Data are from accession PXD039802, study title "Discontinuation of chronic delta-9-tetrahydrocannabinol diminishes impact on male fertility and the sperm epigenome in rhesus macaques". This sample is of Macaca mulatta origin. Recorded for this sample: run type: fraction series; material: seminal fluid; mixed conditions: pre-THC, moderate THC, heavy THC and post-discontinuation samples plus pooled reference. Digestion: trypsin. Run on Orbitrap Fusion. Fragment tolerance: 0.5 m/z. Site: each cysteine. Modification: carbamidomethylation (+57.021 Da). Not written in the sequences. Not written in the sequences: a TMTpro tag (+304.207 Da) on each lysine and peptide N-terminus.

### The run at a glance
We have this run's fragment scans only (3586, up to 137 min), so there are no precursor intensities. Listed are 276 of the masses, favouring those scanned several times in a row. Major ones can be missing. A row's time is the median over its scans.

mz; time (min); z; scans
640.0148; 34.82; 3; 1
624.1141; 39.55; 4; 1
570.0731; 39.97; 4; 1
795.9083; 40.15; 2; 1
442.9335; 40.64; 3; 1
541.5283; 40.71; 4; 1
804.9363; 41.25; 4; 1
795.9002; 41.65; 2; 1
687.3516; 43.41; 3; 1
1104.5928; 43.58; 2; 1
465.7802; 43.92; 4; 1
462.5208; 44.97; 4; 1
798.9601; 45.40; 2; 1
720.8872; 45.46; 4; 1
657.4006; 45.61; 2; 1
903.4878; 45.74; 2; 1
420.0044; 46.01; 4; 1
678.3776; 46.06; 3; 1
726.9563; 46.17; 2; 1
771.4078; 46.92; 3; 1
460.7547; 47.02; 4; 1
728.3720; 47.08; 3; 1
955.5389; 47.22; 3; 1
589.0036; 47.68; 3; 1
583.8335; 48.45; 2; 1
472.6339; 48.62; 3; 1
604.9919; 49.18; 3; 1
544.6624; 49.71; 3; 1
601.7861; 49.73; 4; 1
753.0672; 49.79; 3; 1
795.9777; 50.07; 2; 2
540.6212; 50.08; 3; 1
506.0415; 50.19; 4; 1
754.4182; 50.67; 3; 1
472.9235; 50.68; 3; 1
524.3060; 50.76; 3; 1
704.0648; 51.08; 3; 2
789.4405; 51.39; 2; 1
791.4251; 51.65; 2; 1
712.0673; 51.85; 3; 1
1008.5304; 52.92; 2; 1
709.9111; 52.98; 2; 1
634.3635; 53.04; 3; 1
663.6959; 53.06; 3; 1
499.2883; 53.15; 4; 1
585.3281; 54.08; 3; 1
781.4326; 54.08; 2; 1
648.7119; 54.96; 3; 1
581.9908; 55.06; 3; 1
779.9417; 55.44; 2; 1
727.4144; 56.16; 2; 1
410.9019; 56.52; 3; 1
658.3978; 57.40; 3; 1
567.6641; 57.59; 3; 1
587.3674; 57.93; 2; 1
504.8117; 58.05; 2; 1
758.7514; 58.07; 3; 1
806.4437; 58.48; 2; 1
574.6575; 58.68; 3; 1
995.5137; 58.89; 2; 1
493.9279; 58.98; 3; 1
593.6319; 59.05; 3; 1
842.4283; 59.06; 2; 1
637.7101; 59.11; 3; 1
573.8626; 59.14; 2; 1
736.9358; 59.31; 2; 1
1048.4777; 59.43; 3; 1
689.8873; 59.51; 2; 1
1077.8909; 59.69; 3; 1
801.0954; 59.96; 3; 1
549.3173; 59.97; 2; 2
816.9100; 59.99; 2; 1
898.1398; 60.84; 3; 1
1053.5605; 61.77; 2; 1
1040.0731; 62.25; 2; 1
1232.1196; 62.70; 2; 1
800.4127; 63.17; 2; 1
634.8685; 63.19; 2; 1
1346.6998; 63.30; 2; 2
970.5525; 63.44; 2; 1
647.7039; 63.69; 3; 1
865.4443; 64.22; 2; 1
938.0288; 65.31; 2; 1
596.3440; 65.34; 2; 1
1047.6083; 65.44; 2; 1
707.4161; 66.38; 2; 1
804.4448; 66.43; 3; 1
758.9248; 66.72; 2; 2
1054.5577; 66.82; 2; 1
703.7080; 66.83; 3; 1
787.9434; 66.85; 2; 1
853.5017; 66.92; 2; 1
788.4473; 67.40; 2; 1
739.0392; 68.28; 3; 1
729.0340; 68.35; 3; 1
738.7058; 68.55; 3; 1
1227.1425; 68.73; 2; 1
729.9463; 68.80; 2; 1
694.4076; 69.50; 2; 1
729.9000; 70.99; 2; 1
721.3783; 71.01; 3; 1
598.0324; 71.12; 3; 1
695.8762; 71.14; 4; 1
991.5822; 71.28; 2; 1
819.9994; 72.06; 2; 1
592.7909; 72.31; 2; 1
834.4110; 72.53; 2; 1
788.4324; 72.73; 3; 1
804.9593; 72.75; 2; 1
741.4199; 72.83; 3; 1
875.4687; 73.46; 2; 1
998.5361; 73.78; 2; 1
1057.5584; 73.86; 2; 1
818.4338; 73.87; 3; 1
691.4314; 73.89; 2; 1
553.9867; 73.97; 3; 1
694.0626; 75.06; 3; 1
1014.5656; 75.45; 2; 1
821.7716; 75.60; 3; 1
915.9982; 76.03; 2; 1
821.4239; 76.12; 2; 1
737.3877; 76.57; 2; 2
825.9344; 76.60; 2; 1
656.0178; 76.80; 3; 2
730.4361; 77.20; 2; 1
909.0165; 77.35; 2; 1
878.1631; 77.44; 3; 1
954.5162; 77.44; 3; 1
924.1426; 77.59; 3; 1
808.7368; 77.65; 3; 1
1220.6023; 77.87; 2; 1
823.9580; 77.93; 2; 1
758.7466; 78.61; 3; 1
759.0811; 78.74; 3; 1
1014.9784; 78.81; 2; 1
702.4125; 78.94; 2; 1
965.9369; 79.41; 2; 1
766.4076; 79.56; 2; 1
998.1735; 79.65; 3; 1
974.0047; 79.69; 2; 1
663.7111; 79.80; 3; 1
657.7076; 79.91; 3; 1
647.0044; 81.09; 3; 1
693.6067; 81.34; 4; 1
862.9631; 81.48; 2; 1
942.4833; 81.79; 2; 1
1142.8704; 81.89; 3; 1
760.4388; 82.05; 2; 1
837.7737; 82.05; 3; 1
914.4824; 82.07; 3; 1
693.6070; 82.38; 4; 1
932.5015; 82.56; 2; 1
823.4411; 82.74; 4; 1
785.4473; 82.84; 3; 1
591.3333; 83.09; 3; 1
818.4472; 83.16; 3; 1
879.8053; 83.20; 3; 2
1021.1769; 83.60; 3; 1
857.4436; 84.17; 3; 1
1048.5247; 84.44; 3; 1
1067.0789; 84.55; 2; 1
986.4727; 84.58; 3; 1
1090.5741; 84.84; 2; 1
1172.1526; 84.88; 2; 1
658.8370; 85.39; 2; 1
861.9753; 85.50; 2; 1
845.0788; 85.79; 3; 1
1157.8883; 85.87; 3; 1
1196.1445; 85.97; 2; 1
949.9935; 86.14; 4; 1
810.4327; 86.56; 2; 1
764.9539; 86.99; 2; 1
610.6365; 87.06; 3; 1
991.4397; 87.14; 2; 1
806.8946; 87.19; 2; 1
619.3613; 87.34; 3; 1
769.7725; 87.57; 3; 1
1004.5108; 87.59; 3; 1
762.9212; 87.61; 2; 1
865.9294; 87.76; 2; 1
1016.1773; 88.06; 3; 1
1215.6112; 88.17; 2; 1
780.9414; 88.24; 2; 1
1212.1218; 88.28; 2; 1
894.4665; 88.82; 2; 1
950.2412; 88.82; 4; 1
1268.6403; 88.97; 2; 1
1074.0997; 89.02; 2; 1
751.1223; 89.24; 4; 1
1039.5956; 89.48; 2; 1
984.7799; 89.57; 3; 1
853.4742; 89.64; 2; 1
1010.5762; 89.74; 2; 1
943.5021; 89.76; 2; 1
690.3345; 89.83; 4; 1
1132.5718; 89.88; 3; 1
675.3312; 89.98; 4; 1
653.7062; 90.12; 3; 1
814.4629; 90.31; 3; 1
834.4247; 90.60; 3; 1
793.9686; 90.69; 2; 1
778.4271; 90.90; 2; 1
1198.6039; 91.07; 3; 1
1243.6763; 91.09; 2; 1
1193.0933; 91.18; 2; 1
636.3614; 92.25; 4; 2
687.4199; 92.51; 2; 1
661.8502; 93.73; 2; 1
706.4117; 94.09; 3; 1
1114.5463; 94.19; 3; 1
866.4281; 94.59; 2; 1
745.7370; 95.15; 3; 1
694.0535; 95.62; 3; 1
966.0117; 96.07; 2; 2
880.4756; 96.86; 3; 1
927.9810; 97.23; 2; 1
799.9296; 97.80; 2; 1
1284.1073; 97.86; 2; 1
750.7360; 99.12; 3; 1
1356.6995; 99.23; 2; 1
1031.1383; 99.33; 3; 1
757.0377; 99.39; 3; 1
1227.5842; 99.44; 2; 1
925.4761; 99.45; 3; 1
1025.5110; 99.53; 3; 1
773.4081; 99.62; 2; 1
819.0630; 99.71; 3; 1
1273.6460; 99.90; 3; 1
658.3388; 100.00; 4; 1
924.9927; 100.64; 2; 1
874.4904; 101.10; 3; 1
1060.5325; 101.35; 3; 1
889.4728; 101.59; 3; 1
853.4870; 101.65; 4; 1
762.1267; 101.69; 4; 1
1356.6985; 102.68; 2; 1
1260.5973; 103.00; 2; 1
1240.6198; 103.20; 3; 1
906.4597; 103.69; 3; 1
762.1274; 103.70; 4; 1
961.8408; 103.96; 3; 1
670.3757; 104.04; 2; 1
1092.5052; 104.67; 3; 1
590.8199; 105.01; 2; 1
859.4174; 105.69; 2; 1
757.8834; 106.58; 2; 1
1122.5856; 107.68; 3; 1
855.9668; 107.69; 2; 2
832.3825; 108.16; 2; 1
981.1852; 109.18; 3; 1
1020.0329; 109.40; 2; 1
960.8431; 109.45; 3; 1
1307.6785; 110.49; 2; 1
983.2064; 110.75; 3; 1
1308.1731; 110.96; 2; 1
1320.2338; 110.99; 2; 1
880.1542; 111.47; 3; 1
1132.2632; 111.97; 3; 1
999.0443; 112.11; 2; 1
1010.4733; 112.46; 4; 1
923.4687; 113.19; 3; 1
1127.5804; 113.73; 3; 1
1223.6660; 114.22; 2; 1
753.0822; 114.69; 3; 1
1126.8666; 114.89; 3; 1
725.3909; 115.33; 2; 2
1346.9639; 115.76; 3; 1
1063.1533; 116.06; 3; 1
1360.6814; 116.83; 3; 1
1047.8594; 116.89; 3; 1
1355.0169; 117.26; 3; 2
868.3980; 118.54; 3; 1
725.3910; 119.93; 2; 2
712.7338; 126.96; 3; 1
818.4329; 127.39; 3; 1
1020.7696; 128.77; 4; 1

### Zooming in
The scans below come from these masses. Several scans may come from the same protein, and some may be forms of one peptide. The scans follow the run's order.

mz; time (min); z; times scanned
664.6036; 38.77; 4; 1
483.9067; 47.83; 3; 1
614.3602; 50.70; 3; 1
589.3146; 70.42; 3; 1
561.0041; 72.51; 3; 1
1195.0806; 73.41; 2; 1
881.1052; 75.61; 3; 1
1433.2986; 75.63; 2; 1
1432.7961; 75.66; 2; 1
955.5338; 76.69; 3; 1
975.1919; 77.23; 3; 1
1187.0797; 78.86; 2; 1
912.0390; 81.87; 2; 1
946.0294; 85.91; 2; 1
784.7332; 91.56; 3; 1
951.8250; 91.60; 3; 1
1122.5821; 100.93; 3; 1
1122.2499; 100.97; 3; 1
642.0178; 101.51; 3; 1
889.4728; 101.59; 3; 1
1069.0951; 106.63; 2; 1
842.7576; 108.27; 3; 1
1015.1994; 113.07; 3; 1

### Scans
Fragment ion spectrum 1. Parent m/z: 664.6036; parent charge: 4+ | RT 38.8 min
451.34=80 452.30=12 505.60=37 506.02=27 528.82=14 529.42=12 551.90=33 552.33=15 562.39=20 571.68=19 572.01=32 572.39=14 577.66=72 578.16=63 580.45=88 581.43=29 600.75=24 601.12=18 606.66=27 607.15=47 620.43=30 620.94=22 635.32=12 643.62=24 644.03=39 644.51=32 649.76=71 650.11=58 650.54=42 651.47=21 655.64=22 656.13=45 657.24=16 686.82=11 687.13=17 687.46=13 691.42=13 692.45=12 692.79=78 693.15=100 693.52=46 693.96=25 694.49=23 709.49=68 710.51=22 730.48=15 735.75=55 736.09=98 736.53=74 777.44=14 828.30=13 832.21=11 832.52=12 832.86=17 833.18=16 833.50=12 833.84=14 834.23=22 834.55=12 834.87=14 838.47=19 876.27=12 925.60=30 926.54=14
Peak identities: y1 = 451.34, y2 = 580.45, y3 = 709.49, y4 = 838.47, y5 = 925.60, y8(2+) = 635.32, y10(2+) = 777.44, b4(2+) = 551.90, b5(2+) = 620.43, y1 13C = 452.30, y2 13C = 581.43, y3 13C = 710.51, y5 13C = 926.54
Possible sequences:
* KNNHHFQSESEEEK (firm, 99%)

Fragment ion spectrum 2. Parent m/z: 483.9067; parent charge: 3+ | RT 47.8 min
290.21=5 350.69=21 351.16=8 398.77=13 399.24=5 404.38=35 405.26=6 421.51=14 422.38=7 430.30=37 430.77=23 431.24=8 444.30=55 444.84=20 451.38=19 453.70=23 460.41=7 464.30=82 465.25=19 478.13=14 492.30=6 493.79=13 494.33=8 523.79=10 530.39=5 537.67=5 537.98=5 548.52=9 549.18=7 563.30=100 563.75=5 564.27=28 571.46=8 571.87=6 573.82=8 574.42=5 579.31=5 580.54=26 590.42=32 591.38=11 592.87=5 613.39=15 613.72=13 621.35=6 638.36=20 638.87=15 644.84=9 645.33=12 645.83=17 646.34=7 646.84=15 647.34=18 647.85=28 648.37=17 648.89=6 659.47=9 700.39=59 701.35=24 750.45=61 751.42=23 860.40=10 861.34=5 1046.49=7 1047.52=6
Peak identities: y3 = 464.30, y4 = 563.30, y5 = 700.39, y5(2+) = 350.69, y6 = 860.40, y6(2+) = 430.77, y7 = 1046.49, y7(2+) = 523.79, b1 = 404.38, b2 = 590.42, b3 = 750.45, b4(2+) = 444.30, b5(2+) = 493.79, b6(2+) = 573.82, b7(2+) = 638.36, precursor-H2O(3+) = 478.13, b1 13C = 405.26, y3 13C = 465.25, b2 13C = 591.38, y5 13C = 701.35, b3 13C = 751.42, y6 13C = 861.34
Possible sequences:
* VWCHVCER (firm, 99%)

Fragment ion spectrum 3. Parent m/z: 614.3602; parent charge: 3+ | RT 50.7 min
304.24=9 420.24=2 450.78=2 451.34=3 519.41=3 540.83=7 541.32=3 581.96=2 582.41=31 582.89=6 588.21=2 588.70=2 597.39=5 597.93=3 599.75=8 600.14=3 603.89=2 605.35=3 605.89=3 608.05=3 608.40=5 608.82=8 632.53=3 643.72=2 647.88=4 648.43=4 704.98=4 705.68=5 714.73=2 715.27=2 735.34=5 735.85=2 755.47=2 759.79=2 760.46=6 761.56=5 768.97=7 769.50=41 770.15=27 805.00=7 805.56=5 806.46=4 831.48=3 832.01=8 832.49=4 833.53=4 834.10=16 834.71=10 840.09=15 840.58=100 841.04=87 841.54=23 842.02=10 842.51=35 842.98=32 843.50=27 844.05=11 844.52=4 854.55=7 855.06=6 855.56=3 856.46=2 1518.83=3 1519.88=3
Peak identities: y2 = 304.24, y6(2+) = 540.83, y7(2+) = 605.35, b2 = 519.41, b3 = 632.53, b5(2+) = 597.39, b6(2+) = 647.88, b7(2+) = 704.98, b8(2+) = 769.50, b9(2+) = 834.10, b8-H2O = 1519.88
Possible sequences:
* TLIEKTNEER (good, 90%)

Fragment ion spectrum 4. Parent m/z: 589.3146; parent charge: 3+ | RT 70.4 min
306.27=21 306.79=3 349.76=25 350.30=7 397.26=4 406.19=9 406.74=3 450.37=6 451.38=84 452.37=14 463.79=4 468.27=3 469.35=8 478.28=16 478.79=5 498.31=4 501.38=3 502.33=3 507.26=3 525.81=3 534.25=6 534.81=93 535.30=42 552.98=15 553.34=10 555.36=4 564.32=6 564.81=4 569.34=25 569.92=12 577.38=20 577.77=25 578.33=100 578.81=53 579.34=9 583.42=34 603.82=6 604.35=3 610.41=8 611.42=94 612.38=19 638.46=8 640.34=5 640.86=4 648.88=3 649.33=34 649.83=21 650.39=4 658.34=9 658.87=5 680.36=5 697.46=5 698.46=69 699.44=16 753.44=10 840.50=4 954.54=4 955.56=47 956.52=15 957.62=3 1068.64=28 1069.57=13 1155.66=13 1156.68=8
Peak identities: y1 = 451.38, y2 = 611.42, y2(2+) = 306.27, y3 = 698.46, y3(2+) = 349.76, y5(2+) = 463.79, y7(2+) = 564.81, b1 = 468.27, b3 = 638.46, b4 = 753.44, b5 = 840.50, b6 = 955.56, b6(2+) = 478.28, b7 = 1068.64, b7(2+) = 534.81, b8 = 1155.66, b8(2+) = 578.33, b9(2+) = 658.34, y3-H2O = 680.36, b6-H2O(2+) = 469.35, b7-H2O(2+) = 525.81, b8-H2O(2+) = 569.34, b9-H2O(2+) = 649.33, a3 = 610.41, precursor-H2O(3+) = 583.42, y1 13C = 452.37, y2 13C = 612.38, y3 13C = 699.44, b6 13C = 956.52, b7 13C = 1069.57, b8 13C = 1156.68
Possible sequences:
* YGLDSDLSCK (firm, 99%)

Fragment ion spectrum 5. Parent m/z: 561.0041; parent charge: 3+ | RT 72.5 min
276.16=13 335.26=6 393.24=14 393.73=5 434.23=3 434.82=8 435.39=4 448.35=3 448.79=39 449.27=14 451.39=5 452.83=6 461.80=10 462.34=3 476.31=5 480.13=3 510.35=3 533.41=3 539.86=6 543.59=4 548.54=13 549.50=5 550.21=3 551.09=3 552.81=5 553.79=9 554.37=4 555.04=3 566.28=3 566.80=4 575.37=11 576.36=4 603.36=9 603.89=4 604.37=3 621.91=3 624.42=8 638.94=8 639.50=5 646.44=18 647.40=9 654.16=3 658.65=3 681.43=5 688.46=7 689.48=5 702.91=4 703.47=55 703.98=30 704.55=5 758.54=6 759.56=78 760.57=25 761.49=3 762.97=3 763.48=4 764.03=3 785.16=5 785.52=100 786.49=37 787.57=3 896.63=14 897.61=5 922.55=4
Peak identities: y2 = 276.16, y4 = 476.31, y5 = 575.37, y6 = 688.46, y7 = 785.52, y7(2+) = 393.24, y8 = 922.55, y8(2+) = 461.80, y11(2+) = 624.42, b1 = 434.23, b2 = 533.41, b3 = 646.44, b4 = 759.56, b5 = 896.63, b5(2+) = 448.79, b7(2+) = 553.79, b8(2+) = 603.36, b9(2+) = 638.94, b10(2+) = 703.47, y5 13C = 576.36, b3 13C = 647.40, b4 13C = 760.57, y7 13C = 786.49, b5 13C = 897.61
Possible sequences:
* EVLLHPLVAETR (firm, 99%)

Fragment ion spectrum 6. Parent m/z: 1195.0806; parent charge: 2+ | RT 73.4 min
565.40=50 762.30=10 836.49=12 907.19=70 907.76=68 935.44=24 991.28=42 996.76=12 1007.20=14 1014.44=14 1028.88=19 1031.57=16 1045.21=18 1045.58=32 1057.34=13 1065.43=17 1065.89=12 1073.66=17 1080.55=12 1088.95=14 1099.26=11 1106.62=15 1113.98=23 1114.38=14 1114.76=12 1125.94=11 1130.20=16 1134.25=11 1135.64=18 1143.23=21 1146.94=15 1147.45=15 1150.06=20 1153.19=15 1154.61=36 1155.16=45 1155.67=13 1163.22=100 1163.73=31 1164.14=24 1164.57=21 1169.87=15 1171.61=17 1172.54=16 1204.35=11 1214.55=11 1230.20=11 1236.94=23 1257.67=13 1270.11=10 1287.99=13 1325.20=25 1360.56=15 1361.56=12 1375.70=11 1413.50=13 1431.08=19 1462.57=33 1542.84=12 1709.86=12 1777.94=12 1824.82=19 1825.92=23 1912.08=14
Peak identities: y2 = 565.40, y6 = 1057.34, y7 = 1114.38, y10 = 1375.70, y11 = 1462.57, b7 = 1014.44, b14 = 1709.86, b15 = 1824.82, b10-H2O = 1257.67, b15 13C = 1825.92
Possible sequences:
* FAAFGESSSSGTEM(+15.99)N(+0.98)NK (tentative, 60%)

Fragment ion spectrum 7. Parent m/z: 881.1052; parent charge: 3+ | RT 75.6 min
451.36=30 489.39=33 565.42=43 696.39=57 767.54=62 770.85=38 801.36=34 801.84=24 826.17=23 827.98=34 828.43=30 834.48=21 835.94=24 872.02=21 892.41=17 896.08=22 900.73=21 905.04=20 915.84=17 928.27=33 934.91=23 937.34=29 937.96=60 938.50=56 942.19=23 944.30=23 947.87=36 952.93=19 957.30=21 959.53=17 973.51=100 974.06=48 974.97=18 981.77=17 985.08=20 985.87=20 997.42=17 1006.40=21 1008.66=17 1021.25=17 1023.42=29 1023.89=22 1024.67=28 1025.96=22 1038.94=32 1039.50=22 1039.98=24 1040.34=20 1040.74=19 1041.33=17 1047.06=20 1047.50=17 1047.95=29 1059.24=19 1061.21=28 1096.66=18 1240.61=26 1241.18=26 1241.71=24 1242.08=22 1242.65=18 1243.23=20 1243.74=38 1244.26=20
Peak identities: y1 = 451.36, y2 = 565.42, y3 = 696.39, y4 = 767.54, b6(2+) = 489.39, b11(2+) = 801.36, b13(2+) = 937.96, b14(2+) = 973.51, b15(2+) = 1038.94, b6-H2O = 959.53
Possible sequences:
* RGEQSDEGFYQCLAMNK (good, 90%)

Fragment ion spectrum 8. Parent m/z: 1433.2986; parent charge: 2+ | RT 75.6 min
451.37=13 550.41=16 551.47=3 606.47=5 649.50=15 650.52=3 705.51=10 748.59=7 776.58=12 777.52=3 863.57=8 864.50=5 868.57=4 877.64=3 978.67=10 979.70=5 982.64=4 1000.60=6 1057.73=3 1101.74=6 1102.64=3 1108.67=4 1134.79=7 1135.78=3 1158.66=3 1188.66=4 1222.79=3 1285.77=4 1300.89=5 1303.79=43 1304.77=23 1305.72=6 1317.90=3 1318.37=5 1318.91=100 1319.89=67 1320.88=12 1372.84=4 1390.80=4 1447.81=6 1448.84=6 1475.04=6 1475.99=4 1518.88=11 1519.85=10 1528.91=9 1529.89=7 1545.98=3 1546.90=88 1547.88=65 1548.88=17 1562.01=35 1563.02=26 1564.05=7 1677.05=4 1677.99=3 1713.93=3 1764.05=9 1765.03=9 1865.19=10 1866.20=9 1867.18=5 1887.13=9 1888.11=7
Peak identities: y1 = 451.37, y2 = 550.41, y3 = 649.50, y5 = 877.64, y6 = 978.67, y8 = 1134.79, y10 = 1318.91, y12 = 1475.04, y13 = 1562.01, y14 = 1677.05, y15 = 1764.05, y16 = 1865.19, b3 = 606.47, b4 = 705.51, b5 = 776.58, b6 = 863.57, b7 = 1000.60, b8 = 1101.74, b9 = 1188.66, b10 = 1303.79, b11 = 1390.80, b12 = 1447.81, b13 = 1546.90, b17 = 1887.13, b20(2+) = 1108.67, y10-H2O = 1300.89, b7-H2O = 982.64, b10-H2O = 1285.77, b11-H2O = 1372.84, b13-H2O = 1528.91, b15-NH3 = 1713.93, a13 = 1518.88, y2 13C = 551.47, y3 13C = 650.52, b5 13C = 777.52, b6 13C = 864.50, y6 13C = 979.70, b8 13C = 1102.64, y8 13C = 1135.78, b10 13C = 1304.77, y10 13C = 1319.89, b12 13C = 1448.84, y12 13C = 1475.99, b13 13C = 1547.88, y13 13C = 1563.02, y14 13C = 1677.99, y15 13C = 1765.03, y16 13C = 1866.20, b17 13C = 1888.11
Possible sequences:
* VTTVASHTSDSGVPSGVTEVVVK via the M+1 peak (firm, 99%)

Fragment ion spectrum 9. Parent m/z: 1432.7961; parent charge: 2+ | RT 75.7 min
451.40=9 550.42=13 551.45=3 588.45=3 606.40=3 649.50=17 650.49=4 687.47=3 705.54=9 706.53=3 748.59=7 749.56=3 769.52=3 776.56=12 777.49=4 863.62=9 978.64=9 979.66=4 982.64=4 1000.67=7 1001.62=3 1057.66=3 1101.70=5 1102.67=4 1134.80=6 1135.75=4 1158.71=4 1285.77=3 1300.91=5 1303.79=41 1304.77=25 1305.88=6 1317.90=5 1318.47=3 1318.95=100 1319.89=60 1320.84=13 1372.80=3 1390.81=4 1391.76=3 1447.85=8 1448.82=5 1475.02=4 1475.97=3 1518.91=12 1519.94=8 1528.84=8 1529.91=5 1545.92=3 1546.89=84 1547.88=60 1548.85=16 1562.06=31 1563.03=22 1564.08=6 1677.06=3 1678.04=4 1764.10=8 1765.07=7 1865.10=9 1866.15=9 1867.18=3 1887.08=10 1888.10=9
Peak identities: y1 = 451.40, y2 = 550.42, y3 = 649.50, y6 = 978.64, y8 = 1134.80, y10 = 1318.95, y12 = 1475.02, y13 = 1562.06, y14 = 1677.06, y15 = 1764.10, y16 = 1865.10, b3 = 606.40, b4 = 705.54, b5 = 776.56, b6 = 863.62, b7 = 1000.67, b8 = 1101.70, b10 = 1303.79, b11 = 1390.81, b12 = 1447.85, b13 = 1546.89, b17 = 1887.08, y10-H2O = 1300.91, b3-H2O = 588.45, b4-H2O = 687.47, b7-H2O = 982.64, b10-H2O = 1285.77, b11-H2O = 1372.80, b13-H2O = 1528.84, a13 = 1518.91, y2 13C = 551.45, y3 13C = 650.49, b4 13C = 706.53, b5 13C = 777.49, y6 13C = 979.66, b8 13C = 1102.67, y8 13C = 1135.75, b10 13C = 1304.77, y10 13C = 1319.89, b11 13C = 1391.76, b12 13C = 1448.82, y12 13C = 1475.97, b13 13C = 1547.88, y13 13C = 1563.03, y14 13C = 1678.04, y15 13C = 1765.07, y16 13C = 1866.15, b17 13C = 1888.10
Possible sequences:
* VTTVASHTSDSGVPSGVTEVVVK (firm, 99%)

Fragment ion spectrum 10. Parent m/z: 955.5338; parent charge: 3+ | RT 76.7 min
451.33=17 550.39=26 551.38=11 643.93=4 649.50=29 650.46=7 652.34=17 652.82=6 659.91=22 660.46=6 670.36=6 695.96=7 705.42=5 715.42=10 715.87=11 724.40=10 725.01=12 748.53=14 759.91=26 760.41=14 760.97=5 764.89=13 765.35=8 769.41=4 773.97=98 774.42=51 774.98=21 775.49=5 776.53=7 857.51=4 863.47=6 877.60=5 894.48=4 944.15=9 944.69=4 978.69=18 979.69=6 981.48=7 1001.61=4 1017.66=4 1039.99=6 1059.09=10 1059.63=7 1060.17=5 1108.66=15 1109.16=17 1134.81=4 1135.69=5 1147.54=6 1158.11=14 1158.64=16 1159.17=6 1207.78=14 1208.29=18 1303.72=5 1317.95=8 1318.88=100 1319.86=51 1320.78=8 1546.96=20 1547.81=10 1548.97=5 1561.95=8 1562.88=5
The same neutral mass as scan 9, in a different charge state. The peaks in common include scan 9's b13, y1, y2, y3, y6, y8, y10 and y13.
Peak identities: y1 = 451.33, y2 = 550.39, y3 = 649.50, y4 = 748.53, y5 = 877.60, y6 = 978.69, y8 = 1134.81, y10 = 1318.88, y10(2+) = 659.91, y13 = 1561.95, y17(2+) = 1001.61, b4 = 705.42, b5 = 776.53, b6 = 863.47, b10 = 1303.72, b10(2+) = 652.34, b11(2+) = 695.96, b12(2+) = 724.40, b13 = 1546.96, b13(2+) = 773.97, b16(2+) = 894.48, b17(2+) = 944.15, b19(2+) = 1059.09, b20(2+) = 1108.66, b21(2+) = 1158.11, b22(2+) = 1207.78, b13-H2O(2+) = 764.89, y3 13C = 650.46, y6 13C = 979.69, y10 13C = 1319.86, b13 13C = 1547.81, y13 13C = 1562.88
Possible sequences:
* VTTVASHTSDSGVPSGVTEVVVK (firm, 99%)

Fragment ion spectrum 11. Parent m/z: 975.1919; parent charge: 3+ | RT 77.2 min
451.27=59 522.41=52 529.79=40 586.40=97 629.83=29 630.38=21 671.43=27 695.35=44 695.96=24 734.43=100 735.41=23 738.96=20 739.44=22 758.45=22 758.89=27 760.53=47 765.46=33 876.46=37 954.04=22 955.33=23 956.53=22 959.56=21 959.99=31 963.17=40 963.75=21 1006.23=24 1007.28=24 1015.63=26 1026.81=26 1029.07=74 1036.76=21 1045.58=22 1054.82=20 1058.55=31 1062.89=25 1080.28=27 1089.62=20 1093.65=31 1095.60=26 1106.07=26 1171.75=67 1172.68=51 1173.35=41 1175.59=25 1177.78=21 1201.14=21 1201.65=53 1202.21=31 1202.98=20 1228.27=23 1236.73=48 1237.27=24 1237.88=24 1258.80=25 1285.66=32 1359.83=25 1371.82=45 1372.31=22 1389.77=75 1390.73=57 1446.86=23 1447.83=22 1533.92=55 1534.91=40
Peak identities: no ion series assigned
Possible sequences: unknown

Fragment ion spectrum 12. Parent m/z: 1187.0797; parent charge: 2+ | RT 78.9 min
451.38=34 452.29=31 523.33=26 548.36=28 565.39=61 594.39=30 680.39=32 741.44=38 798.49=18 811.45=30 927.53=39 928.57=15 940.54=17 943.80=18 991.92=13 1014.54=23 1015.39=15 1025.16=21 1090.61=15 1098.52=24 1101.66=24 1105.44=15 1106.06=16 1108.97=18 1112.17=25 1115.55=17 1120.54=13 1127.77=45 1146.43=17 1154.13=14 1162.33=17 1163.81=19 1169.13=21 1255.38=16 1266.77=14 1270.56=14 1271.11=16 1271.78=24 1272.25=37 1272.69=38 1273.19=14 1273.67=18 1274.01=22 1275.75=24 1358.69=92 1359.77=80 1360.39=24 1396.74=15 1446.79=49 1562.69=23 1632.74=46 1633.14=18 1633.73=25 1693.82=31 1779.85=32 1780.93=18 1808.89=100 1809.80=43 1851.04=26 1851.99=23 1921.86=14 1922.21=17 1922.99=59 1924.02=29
Peak identities: y1 = 451.38, y2 = 565.39, y3 = 680.39, y4 = 811.45, y5 = 940.54, y7 = 1098.52, y9 = 1272.69, y11 = 1446.79, y13 = 1632.74, y14 = 1779.85, y16 = 1921.86, b2 = 523.33, b3 = 594.39, b4 = 741.44, b5 = 798.49, b6 = 927.53, b7 = 1014.54, b8 = 1101.66, b10 = 1275.75, b13 = 1562.69, b14 = 1693.82, b15 = 1808.89, b16 = 1922.99, y2-NH3 = 548.36, b6 13C = 928.57, b7 13C = 1015.39, y14 13C = 1780.93, b15 13C = 1809.80, b16 13C = 1924.02
Possible sequences:
* FAAFGESSSSGTEMN(+0.98)NK (good, 95%)

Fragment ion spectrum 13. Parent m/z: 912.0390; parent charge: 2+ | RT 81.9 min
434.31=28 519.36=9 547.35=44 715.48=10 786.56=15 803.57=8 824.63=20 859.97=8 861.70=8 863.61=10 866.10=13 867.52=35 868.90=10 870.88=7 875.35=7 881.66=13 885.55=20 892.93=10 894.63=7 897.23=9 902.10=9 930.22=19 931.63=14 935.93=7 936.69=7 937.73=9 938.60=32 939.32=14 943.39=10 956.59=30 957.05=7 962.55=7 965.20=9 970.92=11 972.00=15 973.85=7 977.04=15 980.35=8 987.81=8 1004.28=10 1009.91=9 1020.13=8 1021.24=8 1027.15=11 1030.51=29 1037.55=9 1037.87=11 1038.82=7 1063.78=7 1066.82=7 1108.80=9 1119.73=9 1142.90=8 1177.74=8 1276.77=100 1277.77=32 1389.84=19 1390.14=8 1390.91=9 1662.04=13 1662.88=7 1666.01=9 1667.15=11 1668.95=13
Peak identities: y9 = 867.52, y10 = 938.60, y11 = 1037.55, y12 = 1108.80, y14 = 1276.77, y15 = 1389.84, b1 = 434.31, b2 = 547.35, b4 = 715.48, b5 = 786.56, b6 = 885.55, b7 = 956.59, a2 = 519.36, y14 13C = 1277.77
Possible sequences:
* ELPAAVAPAGPVSLAR (good, 90%)

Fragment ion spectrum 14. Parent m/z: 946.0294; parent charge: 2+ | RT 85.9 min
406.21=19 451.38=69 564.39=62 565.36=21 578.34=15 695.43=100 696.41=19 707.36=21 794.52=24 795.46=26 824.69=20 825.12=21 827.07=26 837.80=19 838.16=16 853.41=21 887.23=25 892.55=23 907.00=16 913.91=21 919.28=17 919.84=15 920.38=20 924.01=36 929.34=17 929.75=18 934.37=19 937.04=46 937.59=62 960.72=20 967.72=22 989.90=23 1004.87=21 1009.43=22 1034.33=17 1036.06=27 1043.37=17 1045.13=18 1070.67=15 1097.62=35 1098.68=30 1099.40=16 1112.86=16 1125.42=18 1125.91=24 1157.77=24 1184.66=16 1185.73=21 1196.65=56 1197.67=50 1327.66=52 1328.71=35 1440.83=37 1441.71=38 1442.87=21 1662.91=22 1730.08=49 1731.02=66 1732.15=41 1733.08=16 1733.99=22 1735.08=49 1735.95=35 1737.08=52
Peak identities: y1 = 451.38, y2 = 564.39, y3 = 695.43, y4 = 794.52, y6 = 1070.67, y7 = 1184.66, b1 = 406.21, b3 = 578.34, b4 = 707.36, b7 = 1097.62, b8 = 1196.65, b9 = 1327.66, b10 = 1440.83, precursor-H2O(2+) = 937.04, y2 13C = 565.36, y3 13C = 696.41, b7 13C = 1098.68, b8 13C = 1197.67, b9 13C = 1328.71, b10 13C = 1441.71
Possible sequences:
* TTAENEFVMLK (firm, 99%)

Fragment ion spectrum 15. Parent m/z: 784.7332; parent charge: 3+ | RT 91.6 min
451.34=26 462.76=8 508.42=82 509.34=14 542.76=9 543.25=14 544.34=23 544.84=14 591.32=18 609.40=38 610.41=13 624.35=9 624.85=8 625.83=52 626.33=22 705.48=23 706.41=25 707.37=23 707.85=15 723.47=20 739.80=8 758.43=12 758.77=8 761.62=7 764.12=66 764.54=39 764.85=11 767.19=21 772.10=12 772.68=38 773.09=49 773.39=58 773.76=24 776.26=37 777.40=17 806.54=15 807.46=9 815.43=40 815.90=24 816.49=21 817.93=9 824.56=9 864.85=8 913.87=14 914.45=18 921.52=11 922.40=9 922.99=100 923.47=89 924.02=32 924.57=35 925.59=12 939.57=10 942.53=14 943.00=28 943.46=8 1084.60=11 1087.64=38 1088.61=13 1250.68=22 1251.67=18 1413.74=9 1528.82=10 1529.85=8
Peak identities: y1 = 451.34, y2 = 508.42, y3 = 609.40, y4 = 723.47, y5 = 824.56, y6 = 939.57, b5(2+) = 462.76, b6 = 1087.64, b7 = 1250.68, b7(2+) = 625.83, b8 = 1413.74, b9 = 1528.82, b9(2+) = 764.85, b10(2+) = 815.43, b12(2+) = 922.99, y4-H2O = 705.48, y6-H2O = 921.52, y7-H2O = 1084.60, y8-H2O(2+) = 624.35, b13-H2O(2+) = 942.53, y5-H2O or b10-H2O(2+) = 806.54, y2 13C = 509.34, y3 13C = 610.41, b6 13C = 1088.61, b7 13C = 1251.67, b9 13C = 1529.85
Possible sequences:
* TEEIFYYYDTNTGK (firm, 99%)

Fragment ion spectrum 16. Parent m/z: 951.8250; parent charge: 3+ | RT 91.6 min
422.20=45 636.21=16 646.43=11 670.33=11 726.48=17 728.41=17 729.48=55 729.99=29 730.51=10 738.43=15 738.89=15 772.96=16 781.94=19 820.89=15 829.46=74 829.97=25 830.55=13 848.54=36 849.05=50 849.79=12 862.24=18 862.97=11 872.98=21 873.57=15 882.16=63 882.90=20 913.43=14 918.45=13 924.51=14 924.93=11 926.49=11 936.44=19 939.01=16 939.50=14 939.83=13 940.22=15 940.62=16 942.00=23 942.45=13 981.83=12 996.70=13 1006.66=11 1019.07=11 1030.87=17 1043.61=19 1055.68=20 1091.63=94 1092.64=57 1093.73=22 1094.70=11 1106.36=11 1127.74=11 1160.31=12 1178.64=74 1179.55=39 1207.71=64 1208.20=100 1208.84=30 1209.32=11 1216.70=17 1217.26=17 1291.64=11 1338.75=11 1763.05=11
Peak identities: y3 = 422.20, y5 = 636.21, y10 = 1091.63, y11 = 1178.64, y12 = 1291.64, y18(2+) = 924.51, b6 = 1006.66, b12(2+) = 781.94, b14 = 1763.05, b14(2+) = 882.16, b20(2+) = 1160.31, b21(2+) = 1216.70, b12-H2O(2+) = 772.96, b13-H2O(2+) = 829.46, b21-H2O(2+) = 1207.71, b3 or y12(2+) = 646.43, y10 13C = 1092.64, y11 13C = 1179.55
Possible sequences:
* EIVMTQSPATLSLSPGETATISCR (good, 85%)

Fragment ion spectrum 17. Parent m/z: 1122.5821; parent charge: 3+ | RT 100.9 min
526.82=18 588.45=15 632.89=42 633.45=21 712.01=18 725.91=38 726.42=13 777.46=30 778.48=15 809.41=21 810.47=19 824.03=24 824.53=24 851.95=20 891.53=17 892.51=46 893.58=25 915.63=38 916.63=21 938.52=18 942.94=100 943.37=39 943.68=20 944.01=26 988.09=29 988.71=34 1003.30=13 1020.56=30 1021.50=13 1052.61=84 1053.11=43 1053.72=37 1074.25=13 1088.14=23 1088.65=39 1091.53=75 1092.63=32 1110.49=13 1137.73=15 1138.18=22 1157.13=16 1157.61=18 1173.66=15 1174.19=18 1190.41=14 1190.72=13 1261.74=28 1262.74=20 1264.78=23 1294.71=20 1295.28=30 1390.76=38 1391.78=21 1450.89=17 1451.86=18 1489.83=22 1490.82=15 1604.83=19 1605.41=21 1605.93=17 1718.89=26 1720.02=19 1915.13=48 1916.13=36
Peak identities: y7 = 777.46, y8 = 892.51, y9 = 1020.56, y10 = 1091.53, y11 = 1190.72, y12 = 1261.74, y13 = 1390.76, y14 = 1489.83, y15(2+) = 809.41, y16 = 1718.89, y18 = 1915.13, y21(2+) = 1157.13, b3 = 588.45, b6 = 915.63, b7(2+) = 526.82, b9 = 1264.78, b9(2+) = 632.89, b10 = 1450.89, b10(2+) = 725.91, b12(2+) = 824.03, b14(2+) = 938.52, b15(2+) = 988.09, b17(2+) = 1088.14, b18(2+) = 1137.73, b21(2+) = 1294.71, b16(2+) or b7 = 1052.61, y7 13C = 778.48, y8 13C = 893.58, b6 13C = 916.63, y9 13C = 1021.50, y10 13C = 1092.63, y12 13C = 1262.74, y13 13C = 1391.78, b10 13C = 1451.86, y14 13C = 1490.82, y18 13C = 1916.13
Possible sequences:
* ALVQAQHPDWPVTQVEAVAQDQFQGAAR via the M+1 peak (fair, 75%)
* ALVQAQHPDWPVTQ(+0.98)VEAVAQDQFQGAAR (speculative, 10%)
A deamidated peptide is hard to tell from a heavier isotope of the unmodified one.

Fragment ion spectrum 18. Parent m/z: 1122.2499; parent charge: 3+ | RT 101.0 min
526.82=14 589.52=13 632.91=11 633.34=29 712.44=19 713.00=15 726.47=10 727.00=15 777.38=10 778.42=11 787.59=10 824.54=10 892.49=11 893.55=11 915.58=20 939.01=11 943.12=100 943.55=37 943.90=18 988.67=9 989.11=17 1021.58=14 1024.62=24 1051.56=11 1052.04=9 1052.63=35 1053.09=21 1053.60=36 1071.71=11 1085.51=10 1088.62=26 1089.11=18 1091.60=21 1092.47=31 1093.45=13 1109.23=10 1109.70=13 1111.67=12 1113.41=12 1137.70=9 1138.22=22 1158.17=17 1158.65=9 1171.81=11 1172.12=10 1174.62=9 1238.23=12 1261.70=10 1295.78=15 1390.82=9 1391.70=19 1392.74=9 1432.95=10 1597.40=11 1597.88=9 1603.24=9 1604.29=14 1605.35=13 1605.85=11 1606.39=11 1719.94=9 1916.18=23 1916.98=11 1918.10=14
Peak identities: y7 = 777.38, y8 = 892.49, y10 = 1091.60, y12 = 1261.70, y13 = 1390.82, b5 = 787.59, b6 = 915.58, b7(2+) = 526.82, b9(2+) = 632.91, b18(2+) = 1137.70, a7 = 1024.62, a13 = 1719.94, b7 or b16(2+) = 1052.63
Possible sequences:
* ALVQAQHPDWPVTQVEAVAQDQFQGAAR (good, 90%)

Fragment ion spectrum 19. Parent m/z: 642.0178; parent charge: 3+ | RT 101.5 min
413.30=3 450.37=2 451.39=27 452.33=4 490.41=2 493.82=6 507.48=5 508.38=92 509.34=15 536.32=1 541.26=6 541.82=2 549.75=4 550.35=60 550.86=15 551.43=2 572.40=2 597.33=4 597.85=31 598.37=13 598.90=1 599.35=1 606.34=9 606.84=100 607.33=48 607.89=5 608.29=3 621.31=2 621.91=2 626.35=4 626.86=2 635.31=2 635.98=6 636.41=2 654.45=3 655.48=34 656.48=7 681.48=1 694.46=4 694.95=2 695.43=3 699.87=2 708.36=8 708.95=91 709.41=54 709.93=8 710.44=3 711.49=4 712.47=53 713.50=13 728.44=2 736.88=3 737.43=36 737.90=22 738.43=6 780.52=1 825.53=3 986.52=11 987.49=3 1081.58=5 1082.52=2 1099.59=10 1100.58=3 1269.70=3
Peak identities: y1 = 451.39, y2 = 508.38, y3 = 655.48, y4 = 712.47, y5 = 825.53, y5(2+) = 413.30, b3 = 728.44, b5 = 986.52, b5(2+) = 493.82, b6 = 1099.59, b6(2+) = 550.35, b7(2+) = 606.84, b8 = 1269.70, b9(2+) = 708.95, b10(2+) = 737.43, y2-H2O = 490.41, y4-H2O = 694.46, y9-H2O(2+) = 654.45, b6-H2O = 1081.58, b7-H2O(2+) = 597.85, b8-H2O(2+) = 626.35, y1 13C = 452.33, y2 13C = 509.34, y3 13C = 656.48, y4 13C = 713.50, b5 13C = 987.49, b6-H2O 13C = 1082.52, b6 13C = 1100.58
Possible sequences:
* YMEEEILGFGK (firm, 99%)

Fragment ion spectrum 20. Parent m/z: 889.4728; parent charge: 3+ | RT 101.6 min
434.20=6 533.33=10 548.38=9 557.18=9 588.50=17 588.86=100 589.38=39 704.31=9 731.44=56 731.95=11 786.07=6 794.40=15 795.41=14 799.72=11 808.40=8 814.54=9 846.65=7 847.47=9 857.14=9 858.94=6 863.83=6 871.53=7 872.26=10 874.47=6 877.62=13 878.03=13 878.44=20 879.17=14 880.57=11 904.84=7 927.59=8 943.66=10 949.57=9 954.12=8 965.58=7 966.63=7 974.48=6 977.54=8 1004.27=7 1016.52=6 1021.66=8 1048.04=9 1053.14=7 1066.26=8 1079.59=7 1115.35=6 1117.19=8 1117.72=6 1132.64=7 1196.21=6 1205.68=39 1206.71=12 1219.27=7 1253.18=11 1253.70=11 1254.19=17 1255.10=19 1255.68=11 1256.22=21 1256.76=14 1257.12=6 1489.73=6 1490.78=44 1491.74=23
Peak identities: y2 = 548.38, y5 = 965.58, y6 = 1079.59, y7(2+) = 588.86, y10(2+) = 731.44, y14(2+) = 974.48, y16(2+) = 1117.19, b1 = 434.20, b2 = 533.33, b5 = 977.54, b7 = 1205.68, b10 = 1490.78, b11(2+) = 794.40, a5 = 949.57, b7 13C = 1206.71, b10 13C = 1491.74
Possible sequences:
* EVWEELDGLDPNRFNPK (good, 90%)

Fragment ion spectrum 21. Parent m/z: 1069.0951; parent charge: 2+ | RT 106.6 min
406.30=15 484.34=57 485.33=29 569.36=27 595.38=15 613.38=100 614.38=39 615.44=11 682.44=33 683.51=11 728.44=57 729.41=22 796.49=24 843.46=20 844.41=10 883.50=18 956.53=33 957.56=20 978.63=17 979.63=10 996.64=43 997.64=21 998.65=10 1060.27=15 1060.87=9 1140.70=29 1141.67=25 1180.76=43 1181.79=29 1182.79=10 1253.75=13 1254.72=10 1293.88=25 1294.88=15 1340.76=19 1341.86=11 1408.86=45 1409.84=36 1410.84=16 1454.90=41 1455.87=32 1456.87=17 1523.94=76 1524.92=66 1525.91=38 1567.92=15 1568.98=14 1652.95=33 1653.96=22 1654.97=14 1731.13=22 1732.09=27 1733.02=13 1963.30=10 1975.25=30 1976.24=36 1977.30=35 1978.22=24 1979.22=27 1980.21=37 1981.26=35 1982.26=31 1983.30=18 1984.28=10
Peak identities: no ion series assigned
Possible sequences: no peptide assigned

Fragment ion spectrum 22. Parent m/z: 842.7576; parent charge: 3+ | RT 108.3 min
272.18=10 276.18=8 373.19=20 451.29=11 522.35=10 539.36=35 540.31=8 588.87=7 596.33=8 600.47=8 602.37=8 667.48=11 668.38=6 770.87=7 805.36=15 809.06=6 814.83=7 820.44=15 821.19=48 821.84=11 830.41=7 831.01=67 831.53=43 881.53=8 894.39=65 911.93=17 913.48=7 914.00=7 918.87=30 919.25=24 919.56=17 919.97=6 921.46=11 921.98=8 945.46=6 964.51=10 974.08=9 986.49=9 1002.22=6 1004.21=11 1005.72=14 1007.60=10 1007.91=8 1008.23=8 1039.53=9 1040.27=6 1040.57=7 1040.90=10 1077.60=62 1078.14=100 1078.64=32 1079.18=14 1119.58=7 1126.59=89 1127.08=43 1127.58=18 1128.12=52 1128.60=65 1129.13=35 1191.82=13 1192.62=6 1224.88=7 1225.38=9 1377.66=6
Peak identities: y2 = 272.18, y3 = 373.19, y5 = 600.47, y9 = 986.49, b7 = 1005.72, b8 = 1191.82, b10 = 1377.66, b11(2+) = 770.87, b12(2+) = 820.44, b14(2+) = 913.48, b17(2+) = 1077.60, b18(2+) = 1128.12, y14-H2O(2+) = 809.06, b8 13C = 1192.62
Possible sequences:
* IGGEACLWGEYVDATNLTPR (good, 90%)

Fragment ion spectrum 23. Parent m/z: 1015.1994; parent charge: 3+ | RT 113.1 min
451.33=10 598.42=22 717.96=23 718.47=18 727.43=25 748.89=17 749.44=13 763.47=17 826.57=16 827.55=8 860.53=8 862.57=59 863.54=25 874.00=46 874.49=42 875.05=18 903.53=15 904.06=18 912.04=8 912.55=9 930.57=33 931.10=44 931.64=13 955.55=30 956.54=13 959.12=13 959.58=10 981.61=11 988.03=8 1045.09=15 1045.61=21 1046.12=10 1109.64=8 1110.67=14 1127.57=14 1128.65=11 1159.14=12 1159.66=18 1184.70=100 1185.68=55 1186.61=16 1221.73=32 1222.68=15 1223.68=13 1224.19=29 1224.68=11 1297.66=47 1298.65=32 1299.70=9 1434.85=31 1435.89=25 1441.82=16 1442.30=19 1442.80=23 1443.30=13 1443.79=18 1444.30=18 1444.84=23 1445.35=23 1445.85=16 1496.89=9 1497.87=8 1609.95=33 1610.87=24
Peak identities: y1 = 451.33, y2 = 598.42, y3 = 727.43, y4 = 826.57, y5 = 955.55, y7 = 1127.57, y8 = 1184.70, y10 = 1434.85, y10(2+) = 717.96, y13(2+) = 912.04, b4 = 763.47, b5 = 862.57, b8 = 1221.73, b10 = 1496.89, b10(2+) = 748.89, b11 = 1609.95, b12(2+) = 874.00, b13(2+) = 930.57, b14(2+) = 959.12, b16(2+) = 1045.09, b18(2+) = 1159.14, y7-NH3 = 1110.67, a6 = 981.61, b17(2+) or y7-H2O = 1109.64, y4 13C = 827.55, b5 13C = 863.54, y5 13C = 956.54, y7 13C = 1128.65, y8 13C = 1185.68, b8 13C = 1222.68, y10 13C = 1435.89, b10 13C = 1497.87, b11 13C = 1610.87
Possible sequences:
* EISEVFPDQFIHLGGDEVEFK (firm, 99%)

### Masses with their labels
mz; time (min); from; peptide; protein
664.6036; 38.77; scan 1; KNNHHFQSESEEEK; GGH
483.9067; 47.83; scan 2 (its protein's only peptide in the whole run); VWCHVCER; LY6K (rests on one peptide)
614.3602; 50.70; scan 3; TLIEKTNEER; CLU
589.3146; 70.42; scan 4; YGLDSDLSCK; SERPINF1
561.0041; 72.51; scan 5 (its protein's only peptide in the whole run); EVLLHPLVAETR; VSIG10L (rests on one peptide)
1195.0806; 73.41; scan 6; FAAFGESSSSGTEM(+15.99)N(+0.98)NK (uncertain); TPPP2, if the peptide is right
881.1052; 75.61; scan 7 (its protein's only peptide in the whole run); RGEQSDEGFYQCLAMNK; Protogenin (G7MXI4) (rests on one peptide)
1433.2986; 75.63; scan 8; VTTVASHTSDSGVPSGVTEVVVK via the M+1 peak; CLU
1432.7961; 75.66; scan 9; VTTVASHTSDSGVPSGVTEVVVK; CLU
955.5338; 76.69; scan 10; VTTVASHTSDSGVPSGVTEVVVK; CLU
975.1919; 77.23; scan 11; unlabelled; -
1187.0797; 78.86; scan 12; FAAFGESSSSGTEMN(+0.98)NK; TPPP2
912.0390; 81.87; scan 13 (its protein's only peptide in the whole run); ELPAAVAPAGPVSLAR; PGLS (rests on one peptide)
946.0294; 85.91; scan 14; TTAENEFVMLK; KRT5 (or a close relative)
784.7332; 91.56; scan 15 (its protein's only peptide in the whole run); TEEIFYYYDTNTGK; OLFM4 (rests on one peptide)
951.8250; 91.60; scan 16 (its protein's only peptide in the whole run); EIVMTQSPATLSLSPGETATISCR; IGKV3-31 (rests on one peptide)
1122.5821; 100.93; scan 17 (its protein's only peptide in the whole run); ALVQAQHPDWPVTQVEAVAQDQFQGAAR via the M+1 peak (uncertain); HYAL1 (rests on one peptide)
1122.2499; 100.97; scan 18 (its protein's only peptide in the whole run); ALVQAQHPDWPVTQVEAVAQDQFQGAAR; HYAL1 (rests on one peptide)
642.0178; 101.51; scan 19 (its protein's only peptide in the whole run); YMEEEILGFGK; Acrosin-binding protein (A0A8J8Y1G7) (rests on one peptide)
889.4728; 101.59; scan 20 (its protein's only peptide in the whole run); EVWEELDGLDPNRFNPK; NUCB1 (rests on one peptide)
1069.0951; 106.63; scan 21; unlabelled; -
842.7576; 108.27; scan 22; IGGEACLWGEYVDATNLTPR; HEXB
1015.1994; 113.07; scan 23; EISEVFPDQFIHLGGDEVEFK; HEXB

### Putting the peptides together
- Scans 3, 8, 9 and 10: 2 peptides of Clusterin (CLU, A0A5F7ZJ02). These scans cover residues 98-107 and 426-448 of its 489 residues.
- Scans 22 and 23: 2 peptides of Beta-hexosaminidase (HEXB, A0A5F7ZGX4). These scans cover residues 340-360 and 483-502 of its 557 residues.